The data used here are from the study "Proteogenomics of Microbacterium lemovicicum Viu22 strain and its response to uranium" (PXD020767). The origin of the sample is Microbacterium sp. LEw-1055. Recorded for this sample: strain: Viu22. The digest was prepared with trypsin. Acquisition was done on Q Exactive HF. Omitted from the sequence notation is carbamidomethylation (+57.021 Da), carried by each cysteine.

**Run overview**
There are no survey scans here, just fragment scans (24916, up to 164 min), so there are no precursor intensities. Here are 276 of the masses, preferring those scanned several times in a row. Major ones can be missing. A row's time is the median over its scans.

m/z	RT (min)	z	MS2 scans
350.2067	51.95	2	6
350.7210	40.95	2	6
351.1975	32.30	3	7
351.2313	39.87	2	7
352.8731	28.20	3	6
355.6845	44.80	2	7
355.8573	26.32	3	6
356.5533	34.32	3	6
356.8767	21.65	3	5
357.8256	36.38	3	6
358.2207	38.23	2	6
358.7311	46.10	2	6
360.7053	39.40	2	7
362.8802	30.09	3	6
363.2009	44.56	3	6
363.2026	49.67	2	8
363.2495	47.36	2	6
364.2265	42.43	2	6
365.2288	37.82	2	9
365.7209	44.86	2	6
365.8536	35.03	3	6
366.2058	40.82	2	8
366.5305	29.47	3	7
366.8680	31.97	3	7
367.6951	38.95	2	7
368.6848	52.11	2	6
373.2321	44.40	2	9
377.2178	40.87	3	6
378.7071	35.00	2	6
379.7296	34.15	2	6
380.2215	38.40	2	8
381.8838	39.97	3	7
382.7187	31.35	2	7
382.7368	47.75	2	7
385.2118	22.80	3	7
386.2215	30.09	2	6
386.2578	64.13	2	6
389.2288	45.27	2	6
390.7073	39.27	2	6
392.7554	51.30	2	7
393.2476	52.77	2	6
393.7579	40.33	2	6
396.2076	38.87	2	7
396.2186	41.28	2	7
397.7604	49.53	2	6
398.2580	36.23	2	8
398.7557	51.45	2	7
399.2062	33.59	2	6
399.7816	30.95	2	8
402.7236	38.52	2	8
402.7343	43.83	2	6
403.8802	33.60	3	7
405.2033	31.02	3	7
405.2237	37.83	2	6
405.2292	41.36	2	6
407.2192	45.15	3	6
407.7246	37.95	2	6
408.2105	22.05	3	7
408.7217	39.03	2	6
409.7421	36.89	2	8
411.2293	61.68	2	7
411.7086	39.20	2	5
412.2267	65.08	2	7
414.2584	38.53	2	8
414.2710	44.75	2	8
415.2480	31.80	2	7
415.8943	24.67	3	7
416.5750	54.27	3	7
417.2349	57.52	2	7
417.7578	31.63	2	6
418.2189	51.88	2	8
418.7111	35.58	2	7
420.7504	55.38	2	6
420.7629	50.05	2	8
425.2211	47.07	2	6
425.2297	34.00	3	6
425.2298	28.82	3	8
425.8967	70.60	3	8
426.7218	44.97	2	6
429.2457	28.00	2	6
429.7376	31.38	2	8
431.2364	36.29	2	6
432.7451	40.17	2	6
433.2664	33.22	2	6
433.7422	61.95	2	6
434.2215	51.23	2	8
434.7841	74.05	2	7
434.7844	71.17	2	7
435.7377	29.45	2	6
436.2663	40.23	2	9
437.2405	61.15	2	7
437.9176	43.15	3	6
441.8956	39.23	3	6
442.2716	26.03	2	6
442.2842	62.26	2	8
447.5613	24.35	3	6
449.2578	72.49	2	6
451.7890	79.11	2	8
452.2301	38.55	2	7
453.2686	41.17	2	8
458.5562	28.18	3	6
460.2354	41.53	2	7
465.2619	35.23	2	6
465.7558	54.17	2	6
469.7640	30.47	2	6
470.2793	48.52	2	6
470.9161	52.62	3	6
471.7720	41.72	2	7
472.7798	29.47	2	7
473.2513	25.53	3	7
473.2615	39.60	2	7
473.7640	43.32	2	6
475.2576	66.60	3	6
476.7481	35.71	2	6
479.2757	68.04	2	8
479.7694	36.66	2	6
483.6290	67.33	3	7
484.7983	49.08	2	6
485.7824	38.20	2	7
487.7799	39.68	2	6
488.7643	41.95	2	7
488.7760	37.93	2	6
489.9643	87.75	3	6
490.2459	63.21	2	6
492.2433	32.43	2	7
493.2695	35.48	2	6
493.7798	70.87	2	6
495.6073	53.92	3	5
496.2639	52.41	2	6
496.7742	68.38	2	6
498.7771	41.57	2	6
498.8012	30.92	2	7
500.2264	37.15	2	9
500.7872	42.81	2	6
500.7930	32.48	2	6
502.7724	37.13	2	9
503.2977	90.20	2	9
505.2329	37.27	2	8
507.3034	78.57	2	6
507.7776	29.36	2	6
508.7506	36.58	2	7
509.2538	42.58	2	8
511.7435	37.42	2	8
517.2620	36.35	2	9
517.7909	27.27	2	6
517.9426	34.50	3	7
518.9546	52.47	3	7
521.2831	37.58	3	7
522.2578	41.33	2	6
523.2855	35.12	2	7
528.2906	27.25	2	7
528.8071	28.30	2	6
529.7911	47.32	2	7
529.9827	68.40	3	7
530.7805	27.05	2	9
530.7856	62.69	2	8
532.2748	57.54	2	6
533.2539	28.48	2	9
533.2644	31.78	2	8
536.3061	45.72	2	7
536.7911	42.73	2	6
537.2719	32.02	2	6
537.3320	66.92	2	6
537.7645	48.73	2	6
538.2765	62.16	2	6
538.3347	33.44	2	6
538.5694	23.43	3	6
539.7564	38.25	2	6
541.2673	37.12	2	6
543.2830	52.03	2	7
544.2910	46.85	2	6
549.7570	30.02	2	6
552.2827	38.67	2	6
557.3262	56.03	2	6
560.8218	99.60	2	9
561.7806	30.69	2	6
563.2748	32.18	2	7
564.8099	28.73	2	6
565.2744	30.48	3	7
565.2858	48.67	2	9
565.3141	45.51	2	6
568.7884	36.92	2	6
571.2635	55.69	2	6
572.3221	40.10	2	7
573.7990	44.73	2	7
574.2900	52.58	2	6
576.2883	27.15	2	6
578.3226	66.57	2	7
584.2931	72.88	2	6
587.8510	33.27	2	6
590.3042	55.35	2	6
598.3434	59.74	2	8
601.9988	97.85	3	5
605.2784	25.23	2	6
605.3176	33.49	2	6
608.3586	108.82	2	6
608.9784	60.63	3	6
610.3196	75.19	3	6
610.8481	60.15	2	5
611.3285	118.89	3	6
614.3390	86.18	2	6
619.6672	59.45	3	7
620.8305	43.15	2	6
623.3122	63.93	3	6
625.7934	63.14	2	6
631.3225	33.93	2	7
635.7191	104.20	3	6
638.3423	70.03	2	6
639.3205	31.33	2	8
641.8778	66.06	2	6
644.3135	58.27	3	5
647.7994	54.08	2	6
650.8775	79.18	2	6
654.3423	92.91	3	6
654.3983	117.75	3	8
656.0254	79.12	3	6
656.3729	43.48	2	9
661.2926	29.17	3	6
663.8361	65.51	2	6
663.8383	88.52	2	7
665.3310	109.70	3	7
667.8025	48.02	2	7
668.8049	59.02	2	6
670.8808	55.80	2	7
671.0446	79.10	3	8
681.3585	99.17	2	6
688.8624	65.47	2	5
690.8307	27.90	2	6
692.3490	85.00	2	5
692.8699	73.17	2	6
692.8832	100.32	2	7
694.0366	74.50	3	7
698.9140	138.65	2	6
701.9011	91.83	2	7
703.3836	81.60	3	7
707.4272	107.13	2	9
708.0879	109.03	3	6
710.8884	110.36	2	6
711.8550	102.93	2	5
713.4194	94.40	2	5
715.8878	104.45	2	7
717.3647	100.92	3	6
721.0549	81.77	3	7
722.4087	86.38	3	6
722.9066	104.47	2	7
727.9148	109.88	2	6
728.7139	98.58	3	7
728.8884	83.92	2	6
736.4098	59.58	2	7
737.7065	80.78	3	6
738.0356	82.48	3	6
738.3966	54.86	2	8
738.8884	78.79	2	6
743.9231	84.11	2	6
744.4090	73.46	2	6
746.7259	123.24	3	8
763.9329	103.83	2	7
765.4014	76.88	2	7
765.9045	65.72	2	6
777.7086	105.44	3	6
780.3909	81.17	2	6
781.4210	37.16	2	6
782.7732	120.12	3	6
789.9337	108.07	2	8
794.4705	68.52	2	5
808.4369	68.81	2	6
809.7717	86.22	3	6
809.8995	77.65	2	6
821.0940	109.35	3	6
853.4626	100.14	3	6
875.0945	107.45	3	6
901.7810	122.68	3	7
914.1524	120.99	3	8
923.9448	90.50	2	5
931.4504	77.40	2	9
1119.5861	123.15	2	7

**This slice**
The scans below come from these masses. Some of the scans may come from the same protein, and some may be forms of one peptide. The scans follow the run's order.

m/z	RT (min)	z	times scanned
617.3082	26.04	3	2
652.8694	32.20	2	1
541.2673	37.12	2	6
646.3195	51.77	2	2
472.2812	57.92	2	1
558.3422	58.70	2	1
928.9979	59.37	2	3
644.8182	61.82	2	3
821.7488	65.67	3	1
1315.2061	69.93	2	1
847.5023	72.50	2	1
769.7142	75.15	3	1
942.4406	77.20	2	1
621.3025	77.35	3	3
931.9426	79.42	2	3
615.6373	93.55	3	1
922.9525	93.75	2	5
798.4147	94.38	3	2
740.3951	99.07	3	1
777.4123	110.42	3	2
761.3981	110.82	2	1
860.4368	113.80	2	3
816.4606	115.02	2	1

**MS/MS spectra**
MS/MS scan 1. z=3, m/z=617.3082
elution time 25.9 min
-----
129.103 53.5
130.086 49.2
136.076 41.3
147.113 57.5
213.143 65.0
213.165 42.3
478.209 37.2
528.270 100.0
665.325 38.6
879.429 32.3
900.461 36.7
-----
Leading candidate: RHYAHVDAPGHADYIK
Match probability: 90%
Source protein: Elongation factor Tu (tuf, A0A147F023, Microbacterium testaceum)
Peaks accounted for: 129.103 y1-H2O, 130.086 y1-NH3, 136.076 imm. Y, 147.113 y1, 478.209 internal PGHAD, 528.270 b4, 665.325 b5, 879.429 b7, 900.461 y8

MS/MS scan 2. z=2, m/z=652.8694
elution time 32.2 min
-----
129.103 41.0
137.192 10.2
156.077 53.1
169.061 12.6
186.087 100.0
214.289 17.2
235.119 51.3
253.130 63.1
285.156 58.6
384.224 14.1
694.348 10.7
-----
Leading candidate: GQVVVKPGSVTPH
Match probability: 99%
Source protein: Elongation factor Tu (tuf, A0A147F023, Microbacterium testaceum)
Peaks accounted for: 156.077 y1, 169.061 b2-NH3, 186.087 b2, 235.119 y2-H2O, 253.130 y2, 285.156 b3, 384.224 b4, 694.348 y7

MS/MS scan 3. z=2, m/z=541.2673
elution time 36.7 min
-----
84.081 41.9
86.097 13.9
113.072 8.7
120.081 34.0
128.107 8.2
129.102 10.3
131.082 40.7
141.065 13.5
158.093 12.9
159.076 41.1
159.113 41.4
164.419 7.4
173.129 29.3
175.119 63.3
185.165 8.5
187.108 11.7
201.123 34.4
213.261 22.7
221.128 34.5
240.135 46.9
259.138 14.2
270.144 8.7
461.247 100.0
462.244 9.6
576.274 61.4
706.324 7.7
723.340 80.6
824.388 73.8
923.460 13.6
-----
Leading candidate: ASVTFDNATR
Match probability: 99%
Source protein: a variant or close relative of Sn-glycerol-3-phosphate ABC transporter ATP-binding protein UgpC (ugpC, A0ACD4B422, Microbacterium maritypicum)
Peaks accounted for: 120.081 imm. F, 131.082 a2, 141.065 b2-H2O, 158.093 y1-NH3, 159.076 b2, 159.113 internal SV-CO, 173.129 internal VT-CO, 175.119 y1, 187.108 internal SV, 201.123 internal VT, 240.135 b3-H2O, 259.138 y2-NH3, 461.247 y4, 576.274 y5, 723.340 y6, 824.388 y7, 923.460 y8

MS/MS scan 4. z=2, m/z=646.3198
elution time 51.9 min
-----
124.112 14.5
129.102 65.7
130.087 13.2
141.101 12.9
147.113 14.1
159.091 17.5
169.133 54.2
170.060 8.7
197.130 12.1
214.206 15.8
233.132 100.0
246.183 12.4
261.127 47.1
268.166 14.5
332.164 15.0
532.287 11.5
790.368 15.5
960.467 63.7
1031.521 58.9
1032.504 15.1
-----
Leading candidate: M[+15.9949]LAGLEEVNSGR
Match probability: 90%
Source protein: a variant or close relative of Sn-glycerol-3-phosphate ABC transporter ATP-binding protein UgpC (ugpC, A0ACD4B422, Microbacterium maritypicum)
Peaks accounted for: 197.130 b2-CH4SO, 233.132 a2, 261.127 b2, 268.166 b3-CH4SO, 332.164 b3, 532.287 y5, 790.368 y7, 960.467 y9, 1031.521 y10

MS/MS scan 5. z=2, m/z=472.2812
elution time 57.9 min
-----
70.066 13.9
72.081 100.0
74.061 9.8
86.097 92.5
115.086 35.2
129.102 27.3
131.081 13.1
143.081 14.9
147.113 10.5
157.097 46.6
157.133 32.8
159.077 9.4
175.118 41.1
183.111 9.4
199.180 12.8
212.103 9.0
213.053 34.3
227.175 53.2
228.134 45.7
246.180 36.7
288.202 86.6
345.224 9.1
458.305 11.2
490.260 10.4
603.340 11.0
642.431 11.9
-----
Leading candidate: VGAIISDIR
Match probability: 99%
Peaks accounted for: 72.081 imm. V, 86.097 imm. L/I, 129.102 a2, 157.097 b2, 175.118 y1, 199.180 internal II-CO, 227.175 internal II, 228.134 b3, 288.202 y2, 490.260 y4, 603.340 y5

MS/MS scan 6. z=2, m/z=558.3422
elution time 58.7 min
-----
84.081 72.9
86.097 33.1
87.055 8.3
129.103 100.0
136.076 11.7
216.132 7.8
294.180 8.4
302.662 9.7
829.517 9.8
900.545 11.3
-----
Leading candidate: KSALAKQVASL
Match probability: 60%
Other contenders: something else [40%]
Source protein: Small ribosomal subunit protein bS20 (rpsT, A0A4Y4B5S7, Microbacterium maritypicum), if the peptide is right
Peaks accounted for: 84.081 imm. K-NH3, 86.097 imm. L/I, 216.132 b2, 829.517 y8, 900.545 y9

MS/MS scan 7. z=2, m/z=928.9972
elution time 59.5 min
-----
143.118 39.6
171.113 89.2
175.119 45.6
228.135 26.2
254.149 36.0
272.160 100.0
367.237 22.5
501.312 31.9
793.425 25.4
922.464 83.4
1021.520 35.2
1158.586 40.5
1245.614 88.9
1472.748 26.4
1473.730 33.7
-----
Leading candidate: GITINISHVEYETPKR
Match probability: 99%
Source protein: Elongation factor Tu (tuf, A0A147F023, Microbacterium testaceum)
Peaks accounted for: 143.118 a2, 171.113 b2, 175.119 y1, 228.135 internal IN, 254.149 b3-H2O, 272.160 b3, 367.237 b4-H2O, 501.312 y4, 793.425 y6, 922.464 y7, 1021.520 y8, 1158.586 y9, 1245.614 y10, 1472.748 y12

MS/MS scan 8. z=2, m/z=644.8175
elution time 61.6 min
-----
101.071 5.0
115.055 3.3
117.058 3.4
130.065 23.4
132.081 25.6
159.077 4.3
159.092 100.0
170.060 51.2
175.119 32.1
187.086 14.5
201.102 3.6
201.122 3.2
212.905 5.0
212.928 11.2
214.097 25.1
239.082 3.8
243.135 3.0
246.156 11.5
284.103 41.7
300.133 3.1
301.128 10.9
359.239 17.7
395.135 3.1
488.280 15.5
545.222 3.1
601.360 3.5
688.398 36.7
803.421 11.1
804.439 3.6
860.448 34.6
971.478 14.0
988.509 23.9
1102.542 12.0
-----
Leading candidate: WNQGDSLELAR
Match probability: 99%
Peaks accounted for: 101.071 imm. Q, 159.092 imm. W, 175.119 y1, 201.122 internal SL, 243.135 internal LE, 246.156 y2, 284.103 b2-NH3, 301.128 b2, 359.239 y3, 488.280 y4, 601.360 y5, 688.398 y6, 803.421 y7, 860.448 y8, 971.478 y9-NH3, 988.509 y9, 1102.542 y10

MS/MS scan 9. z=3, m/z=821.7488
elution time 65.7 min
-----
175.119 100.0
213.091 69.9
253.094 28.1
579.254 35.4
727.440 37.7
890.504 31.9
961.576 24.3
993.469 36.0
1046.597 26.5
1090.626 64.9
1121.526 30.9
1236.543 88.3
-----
Leading candidate: RLGVTTVYVTHDQTEALTMGDR
Match probability: 90%
Source protein: Sn-glycerol-3-phosphate ABC transporter ATP-binding protein UgpC (ugpC, A0ACD4B422, Microbacterium maritypicum)
Peaks accounted for: 175.119 y1, 253.094 internal HD, 579.254 y5, 727.440 b7, 890.504 b8, 993.469 y9, 1090.626 b10, 1121.526 y10, 1236.543 y11

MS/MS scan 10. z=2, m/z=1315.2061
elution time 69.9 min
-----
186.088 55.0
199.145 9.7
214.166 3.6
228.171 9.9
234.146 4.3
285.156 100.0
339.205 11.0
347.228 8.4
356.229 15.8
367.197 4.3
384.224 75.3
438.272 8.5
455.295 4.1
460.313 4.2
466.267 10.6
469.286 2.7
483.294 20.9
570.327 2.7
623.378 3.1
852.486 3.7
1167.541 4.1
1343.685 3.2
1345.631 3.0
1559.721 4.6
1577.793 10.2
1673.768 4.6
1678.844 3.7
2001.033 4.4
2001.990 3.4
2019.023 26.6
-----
Against scan 2, the neutral mass is about 1324.67 Da heavier. Shared peaks include that scan's b2, b3 and b4. Shifted by that mass: that scan's y2 to 1577.793 (y14 here), y7 to 2019.023 (y19 here).
Leading candidate: GQVVVKPGSVTPHTNFEGTAYILSK
Match probability: 99%
Source protein: Elongation factor Tu (tuf, A0A147F023, Microbacterium testaceum)
Peaks accounted for: 186.088 b2, 199.145 internal VV, 228.171 internal VK, 234.146 y2, 285.156 b3, 347.228 y3, 356.229 a4, 367.197 b4-NH3, 384.224 b4, 455.295 a5, 460.313 y4, 466.267 b5-NH3, 483.294 b5, 623.378 y5, 852.486 b9, 1343.685 y12, 1577.793 y14, 1678.844 y15, 2001.990 y19-NH3, 2019.023 y19

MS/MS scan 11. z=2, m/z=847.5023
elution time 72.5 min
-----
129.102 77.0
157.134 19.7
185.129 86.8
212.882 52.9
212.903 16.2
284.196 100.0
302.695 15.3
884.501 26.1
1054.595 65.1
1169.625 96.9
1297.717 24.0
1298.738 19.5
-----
Leading candidate: IAVLKDGLLQQVGSPR
Match probability: 90%
Source protein: Sn-glycerol-3-phosphate ABC transporter ATP-binding protein UgpC (ugpC, A0ACD4B422, Microbacterium maritypicum)
Peaks accounted for: 157.134 a2, 185.129 b2, 284.196 b3, 884.501 y8, 1054.595 y10, 1169.625 y11, 1297.717 y12

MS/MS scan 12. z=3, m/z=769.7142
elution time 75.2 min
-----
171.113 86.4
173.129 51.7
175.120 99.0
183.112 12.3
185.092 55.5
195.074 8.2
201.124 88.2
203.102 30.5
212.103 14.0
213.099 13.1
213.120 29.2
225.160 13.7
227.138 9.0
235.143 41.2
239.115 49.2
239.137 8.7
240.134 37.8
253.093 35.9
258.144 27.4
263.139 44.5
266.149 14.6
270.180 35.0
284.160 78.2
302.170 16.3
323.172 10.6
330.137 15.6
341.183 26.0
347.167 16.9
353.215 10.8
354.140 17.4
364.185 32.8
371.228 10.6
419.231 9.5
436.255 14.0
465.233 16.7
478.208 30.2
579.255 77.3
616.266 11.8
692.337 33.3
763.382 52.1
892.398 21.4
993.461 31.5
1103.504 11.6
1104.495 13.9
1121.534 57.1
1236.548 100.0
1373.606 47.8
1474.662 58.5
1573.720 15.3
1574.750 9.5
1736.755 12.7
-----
Relative to scan 9, the neutral mass is about 156.10 Da lighter. Shared peaks include scan 9's y1, y5, y9, y10 and y11.
Leading candidate: LGVTTVYVTHDQTEALTMGDR
Match probability: 99%
Source protein: Sn-glycerol-3-phosphate ABC transporter ATP-binding protein UgpC (ugpC, A0ACD4B422, Microbacterium maritypicum)
Peaks accounted for: 171.113 b2, 173.129 internal VT-CO, 175.120 y1, 183.112 internal VT-H2O, 185.092 internal TT-H2O, 201.124 internal VT, 203.102 internal TT, 235.143 internal VY-CO, 239.115 internal TH, 240.134 internal GVT-H2O, 253.093 internal HD, 258.144 internal GVT, 263.139 internal VY, 270.180 b3, 284.160 internal VTT-H2O, 302.170 internal VTT, 330.137 y3-NH3, 347.167 y3, 353.215 b4-H2O, 354.140 internal THD, 364.185 internal TVY, 371.228 b4, 465.233 internal TTVY, 478.208 y4, 579.255 y5, 692.337 y6, 763.382 y7, 993.461 y9, 1103.504 y10-H2O, 1104.495 y10-NH3, 1121.534 y10, 1236.548 y11, 1373.606 y12, 1474.662 y13, 1573.720 y14

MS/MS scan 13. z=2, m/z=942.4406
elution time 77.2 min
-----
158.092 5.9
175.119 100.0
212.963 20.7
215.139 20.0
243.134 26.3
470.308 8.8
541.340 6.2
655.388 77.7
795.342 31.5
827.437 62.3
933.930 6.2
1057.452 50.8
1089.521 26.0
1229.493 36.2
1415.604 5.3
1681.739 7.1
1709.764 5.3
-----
Leading candidate: ELLSSQDFDGDNAPVVR, carrying a sodium ion in place of a proton (+21.982 Da) at an undetermined site
Match probability: 40%
Other contenders: something else [60%]
Source protein: Elongation factor Tu (tuf, A0A147F023, Microbacterium testaceum), if the peptide is right
Peaks accounted for: 158.092 y1-NH3, 175.119 y1, 215.139 a2, 243.134 b2, 470.308 y4, 541.340 y5, 655.388 y6, 795.342 b7, 827.437 y8, 933.930 p-NH3++, 1057.452 b9, 1089.521 y10, 1229.493 b11, 1709.764 b16

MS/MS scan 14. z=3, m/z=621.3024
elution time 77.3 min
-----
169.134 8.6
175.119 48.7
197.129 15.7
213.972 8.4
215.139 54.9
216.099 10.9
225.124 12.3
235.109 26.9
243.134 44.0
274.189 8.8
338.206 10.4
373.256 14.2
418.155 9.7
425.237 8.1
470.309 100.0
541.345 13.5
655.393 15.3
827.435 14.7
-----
Leading candidate: ELLSSQDFDGDNAPVVR
Match probability: 99%
Source protein: Elongation factor Tu (tuf, A0A147F023, Microbacterium testaceum)
Peaks accounted for: 169.134 internal PV-CO, 175.119 y1, 197.129 internal PV, 215.139 a2, 216.099 internal SQ, 225.124 b2-H2O, 243.134 b2, 274.189 y2, 338.206 b3-H2O, 373.256 y3, 418.155 internal SSQD, 425.237 b4-H2O, 470.309 y4, 541.345 y5, 655.393 y6, 827.435 y8

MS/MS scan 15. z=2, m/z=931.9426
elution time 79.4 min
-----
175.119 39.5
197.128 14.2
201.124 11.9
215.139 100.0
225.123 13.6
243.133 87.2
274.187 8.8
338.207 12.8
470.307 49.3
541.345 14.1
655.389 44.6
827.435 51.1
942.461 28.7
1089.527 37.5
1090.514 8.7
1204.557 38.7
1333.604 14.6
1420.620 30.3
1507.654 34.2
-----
Against scan 14, the neutral mass is about 0.99 Da heavier. Recurring here: scan 14's b2, y1, y2, y4, y5, y6 and y8.
Leading candidate: ELLSSQ[+0.9840]DFDGDNAPVVR
Match probability: 99%
Source protein: Elongation factor Tu (tuf, A0A147F023, Microbacterium testaceum)
Peaks accounted for: 175.119 y1, 197.128 internal PV, 201.124 internal LS, 215.139 a2, 225.123 b2-H2O, 243.133 b2, 274.187 y2, 338.207 b3-H2O, 470.307 y4, 541.345 y5, 655.389 y6, 827.435 y8, 942.461 y9, 1089.527 y10, 1204.557 y11, 1333.604 y12, 1420.620 y13, 1507.654 y14

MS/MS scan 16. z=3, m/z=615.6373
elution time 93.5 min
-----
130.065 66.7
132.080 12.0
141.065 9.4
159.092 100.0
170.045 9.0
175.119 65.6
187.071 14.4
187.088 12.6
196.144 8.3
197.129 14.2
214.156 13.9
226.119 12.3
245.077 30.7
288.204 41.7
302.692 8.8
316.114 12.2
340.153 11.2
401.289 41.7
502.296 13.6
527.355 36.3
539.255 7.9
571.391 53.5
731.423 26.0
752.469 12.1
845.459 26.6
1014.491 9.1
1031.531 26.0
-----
Leading candidate: QLDEAWAGENCGLLLR
Match probability: 90%
Source protein: Elongation factor Tu (tuf, A0A147F023, Microbacterium testaceum)
Peaks accounted for: 159.092 imm. W, 175.119 y1, 187.071 internal GE, 214.156 a2, 245.077 internal DE, 288.204 y2, 316.114 internal DEA, 340.153 b3-NH3, 401.289 y3, 571.391 y5, 731.423 y6, 845.459 y7, 1031.531 y9

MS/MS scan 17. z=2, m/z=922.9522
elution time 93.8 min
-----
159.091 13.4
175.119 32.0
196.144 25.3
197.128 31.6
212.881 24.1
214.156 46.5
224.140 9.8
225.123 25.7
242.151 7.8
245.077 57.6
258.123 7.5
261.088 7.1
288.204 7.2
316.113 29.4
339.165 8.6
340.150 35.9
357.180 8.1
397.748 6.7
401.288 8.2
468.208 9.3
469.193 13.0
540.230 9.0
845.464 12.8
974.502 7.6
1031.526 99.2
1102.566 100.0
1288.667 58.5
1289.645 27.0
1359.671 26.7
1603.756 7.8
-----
Same neutral mass as scan 16, in a different charge state and at about the same time. The peaks in common include that scan's y1, y2, y3, y7 and y9.
Leading candidate: QLDEAWAGENCGLLLR
Match probability: 99%
Source protein: Elongation factor Tu (tuf, A0A147F023, Microbacterium testaceum)
Peaks accounted for: 159.091 imm. W, 175.119 y1, 214.156 a2, 224.140 b2-H2O, 225.123 b2-NH3, 242.151 b2, 245.077 internal DE, 258.123 internal AW, 288.204 y2, 316.113 internal DEA, 339.165 b3-H2O, 340.150 b3-NH3, 357.180 b3, 401.288 y3, 468.208 b4-H2O, 469.193 b4-NH3, 540.230 b5-NH3, 845.464 y7, 974.502 y8, 1031.526 y9, 1102.566 y10, 1288.667 y11, 1359.671 y12, 1603.756 y14

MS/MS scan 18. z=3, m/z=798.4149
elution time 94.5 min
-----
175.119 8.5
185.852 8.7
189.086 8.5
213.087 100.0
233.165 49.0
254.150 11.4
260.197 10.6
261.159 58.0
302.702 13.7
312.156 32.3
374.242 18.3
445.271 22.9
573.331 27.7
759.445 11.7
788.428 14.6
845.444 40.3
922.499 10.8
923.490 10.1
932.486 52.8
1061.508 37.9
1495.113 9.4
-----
Leading candidate: FLVQGTLYPDVVESGGGTGAANIK
Match probability: 90%
Peaks accounted for: 213.087 internal PD, 233.165 a2, 260.197 y2, 261.159 b2, 312.156 internal PDV, 374.242 y3, 445.271 y4, 573.331 y6, 759.445 b7, 788.428 y9, 845.444 y10, 922.499 b8, 932.486 y11, 1061.508 y12

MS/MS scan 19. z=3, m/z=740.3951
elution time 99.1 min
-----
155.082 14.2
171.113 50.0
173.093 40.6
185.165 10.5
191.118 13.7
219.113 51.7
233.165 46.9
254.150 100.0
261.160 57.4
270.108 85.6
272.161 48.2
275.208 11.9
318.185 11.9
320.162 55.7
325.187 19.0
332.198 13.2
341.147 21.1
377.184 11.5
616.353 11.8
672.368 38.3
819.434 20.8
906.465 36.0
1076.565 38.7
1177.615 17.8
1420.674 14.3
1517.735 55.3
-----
Leading candidate: GITAFLVPGDATGLSFGPNEKK
Match probability: 90%
Peaks accounted for: 155.082 internal PG, 171.113 b2, 173.093 internal TA, 191.118 internal AF-CO, 219.113 internal AF, 233.165 internal FL-CO, 254.150 b3-H2O, 261.160 internal FL, 270.108 internal PGD, 272.161 b3, 275.208 y2, 320.162 internal TAF, 325.187 b4-H2O, 332.198 internal AFL, 341.147 internal PNE, 672.368 y6, 819.434 y7, 906.465 y8, 1076.565 y10, 1177.615 y11, 1517.735 y15

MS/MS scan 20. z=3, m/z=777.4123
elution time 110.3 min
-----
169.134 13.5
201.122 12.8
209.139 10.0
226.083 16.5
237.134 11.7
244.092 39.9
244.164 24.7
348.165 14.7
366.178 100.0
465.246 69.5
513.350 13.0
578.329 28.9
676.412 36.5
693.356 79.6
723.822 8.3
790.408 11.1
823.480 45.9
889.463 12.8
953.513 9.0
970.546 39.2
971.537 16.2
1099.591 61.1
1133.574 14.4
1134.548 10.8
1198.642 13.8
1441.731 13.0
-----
Leading candidate: DLHVIDPVNEVEFFYLRPK
Match probability: 99%
Peaks accounted for: 201.122 a2, 209.139 internal HV-CO, 226.083 internal NE-H2O, 237.134 internal HV, 244.092 internal NE, 244.164 y2, 348.165 b3-H2O, 366.178 b3, 465.246 b4, 513.350 y4, 578.329 b5, 676.412 y5, 693.356 b6, 790.408 b7, 823.480 y6, 953.513 y7-NH3, 970.546 y7, 1099.591 y8, 1441.731 y11

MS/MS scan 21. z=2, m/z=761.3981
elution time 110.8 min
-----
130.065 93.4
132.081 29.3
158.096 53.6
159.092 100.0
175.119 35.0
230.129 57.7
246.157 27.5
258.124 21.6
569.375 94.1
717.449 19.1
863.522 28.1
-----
Leading candidate: WATDANFFPIIAR
Match probability: 90%
Peaks accounted for: 159.092 imm. W, 175.119 y1, 230.129 a2, 246.157 y2, 258.124 b2, 569.375 y5, 863.522 y7

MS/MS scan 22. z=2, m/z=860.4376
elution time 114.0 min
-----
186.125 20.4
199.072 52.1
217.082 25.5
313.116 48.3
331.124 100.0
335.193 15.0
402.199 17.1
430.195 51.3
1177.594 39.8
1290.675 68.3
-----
Leading candidate: DTNVLSDDLVAELTSK
Match probability: 90%
Peaks accounted for: 199.072 b2-H2O, 217.082 b2, 313.116 b3-H2O, 331.124 b3, 335.193 y3, 402.199 a4, 430.195 b4, 1177.594 y11, 1290.675 y12

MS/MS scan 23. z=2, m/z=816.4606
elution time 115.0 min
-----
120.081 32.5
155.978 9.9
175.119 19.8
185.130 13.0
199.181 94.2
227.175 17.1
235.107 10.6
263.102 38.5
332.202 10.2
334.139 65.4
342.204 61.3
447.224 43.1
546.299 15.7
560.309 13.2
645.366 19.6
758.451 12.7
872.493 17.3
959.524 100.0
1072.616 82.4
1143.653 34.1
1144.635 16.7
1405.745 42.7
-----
Leading candidate: LIDFAISNLVNSGLR
Match probability: 99%
Peaks accounted for: 120.081 imm. F, 175.119 y1, 185.130 internal AI, 199.181 a2, 227.175 b2, 235.107 internal DF-CO, 263.102 internal DF, 334.139 internal DFA, 342.204 b3, 447.224 internal IDFA, 546.299 y5, 560.309 b5, 645.366 y6, 758.451 y7, 872.493 y8, 959.524 y9, 1072.616 y10, 1143.653 y11, 1405.745 y13

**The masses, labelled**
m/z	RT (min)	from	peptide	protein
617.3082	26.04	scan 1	RHYAHVDAPGHADYIK	tuf
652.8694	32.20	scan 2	GQVVVKPGSVTPH	tuf
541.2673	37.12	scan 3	ASVTFDNATR	a variant or close relative of ugpC
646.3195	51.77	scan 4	M[+15.9949]LAGLEEVNSGR	a variant or close relative of ugpC
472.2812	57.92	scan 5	VGAIISDIR	-
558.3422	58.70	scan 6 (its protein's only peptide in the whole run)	KSALAKQVASL (uncertain)	rpsT, if the peptide is right (rests on one peptide)
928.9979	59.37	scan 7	GITINISHVEYETPKR	tuf
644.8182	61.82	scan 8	WNQGDSLELAR	-
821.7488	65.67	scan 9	RLGVTTVYVTHDQTEALTMGDR	ugpC
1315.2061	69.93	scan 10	GQVVVKPGSVTPHTNFEGTAYILSK	tuf
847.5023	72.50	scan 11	IAVLKDGLLQQVGSPR	ugpC
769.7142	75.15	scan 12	LGVTTVYVTHDQTEALTMGDR	ugpC
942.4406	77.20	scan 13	ELLSSQDFDGDNAPVVR with a sodium ion in place of a proton (+21.982 Da) (unlocalised) (only a guess)	tuf, if the peptide is right
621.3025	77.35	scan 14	ELLSSQDFDGDNAPVVR	tuf
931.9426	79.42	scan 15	ELLSSQ[+0.9840]DFDGDNAPVVR	tuf
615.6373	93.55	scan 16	QLDEAWAGENCGLLLR	tuf
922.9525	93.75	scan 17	QLDEAWAGENCGLLLR	tuf
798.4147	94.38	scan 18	FLVQGTLYPDVVESGGGTGAANIK	-
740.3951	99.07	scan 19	GITAFLVPGDATGLSFGPNEKK	-
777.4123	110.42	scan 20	DLHVIDPVNEVEFFYLRPK	-
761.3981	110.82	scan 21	WATDANFFPIIAR	-
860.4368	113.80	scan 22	DTNVLSDDLVAELTSK	-
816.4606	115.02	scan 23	LIDFAISNLVNSGLR	-

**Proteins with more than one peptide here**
- Scans 1, 2, 7, 10, 14, 15, 16 and 17: 6 peptides of Elongation factor Tu (tuf, A0A147F023, Microbacterium testaceum). These scans cover residues 63-93, 159-175, 268-283 and 293-317 of its 397 residues. Scan 13 may belong here too.
- Scans 3, 4, 9, 11 and 12: 5 peptides of Sn-glycerol-3-phosphate ABC transporter ATP-binding protein UgpC (ugpC, A0ACD4B422, Microbacterium maritypicum) or of its close relatives.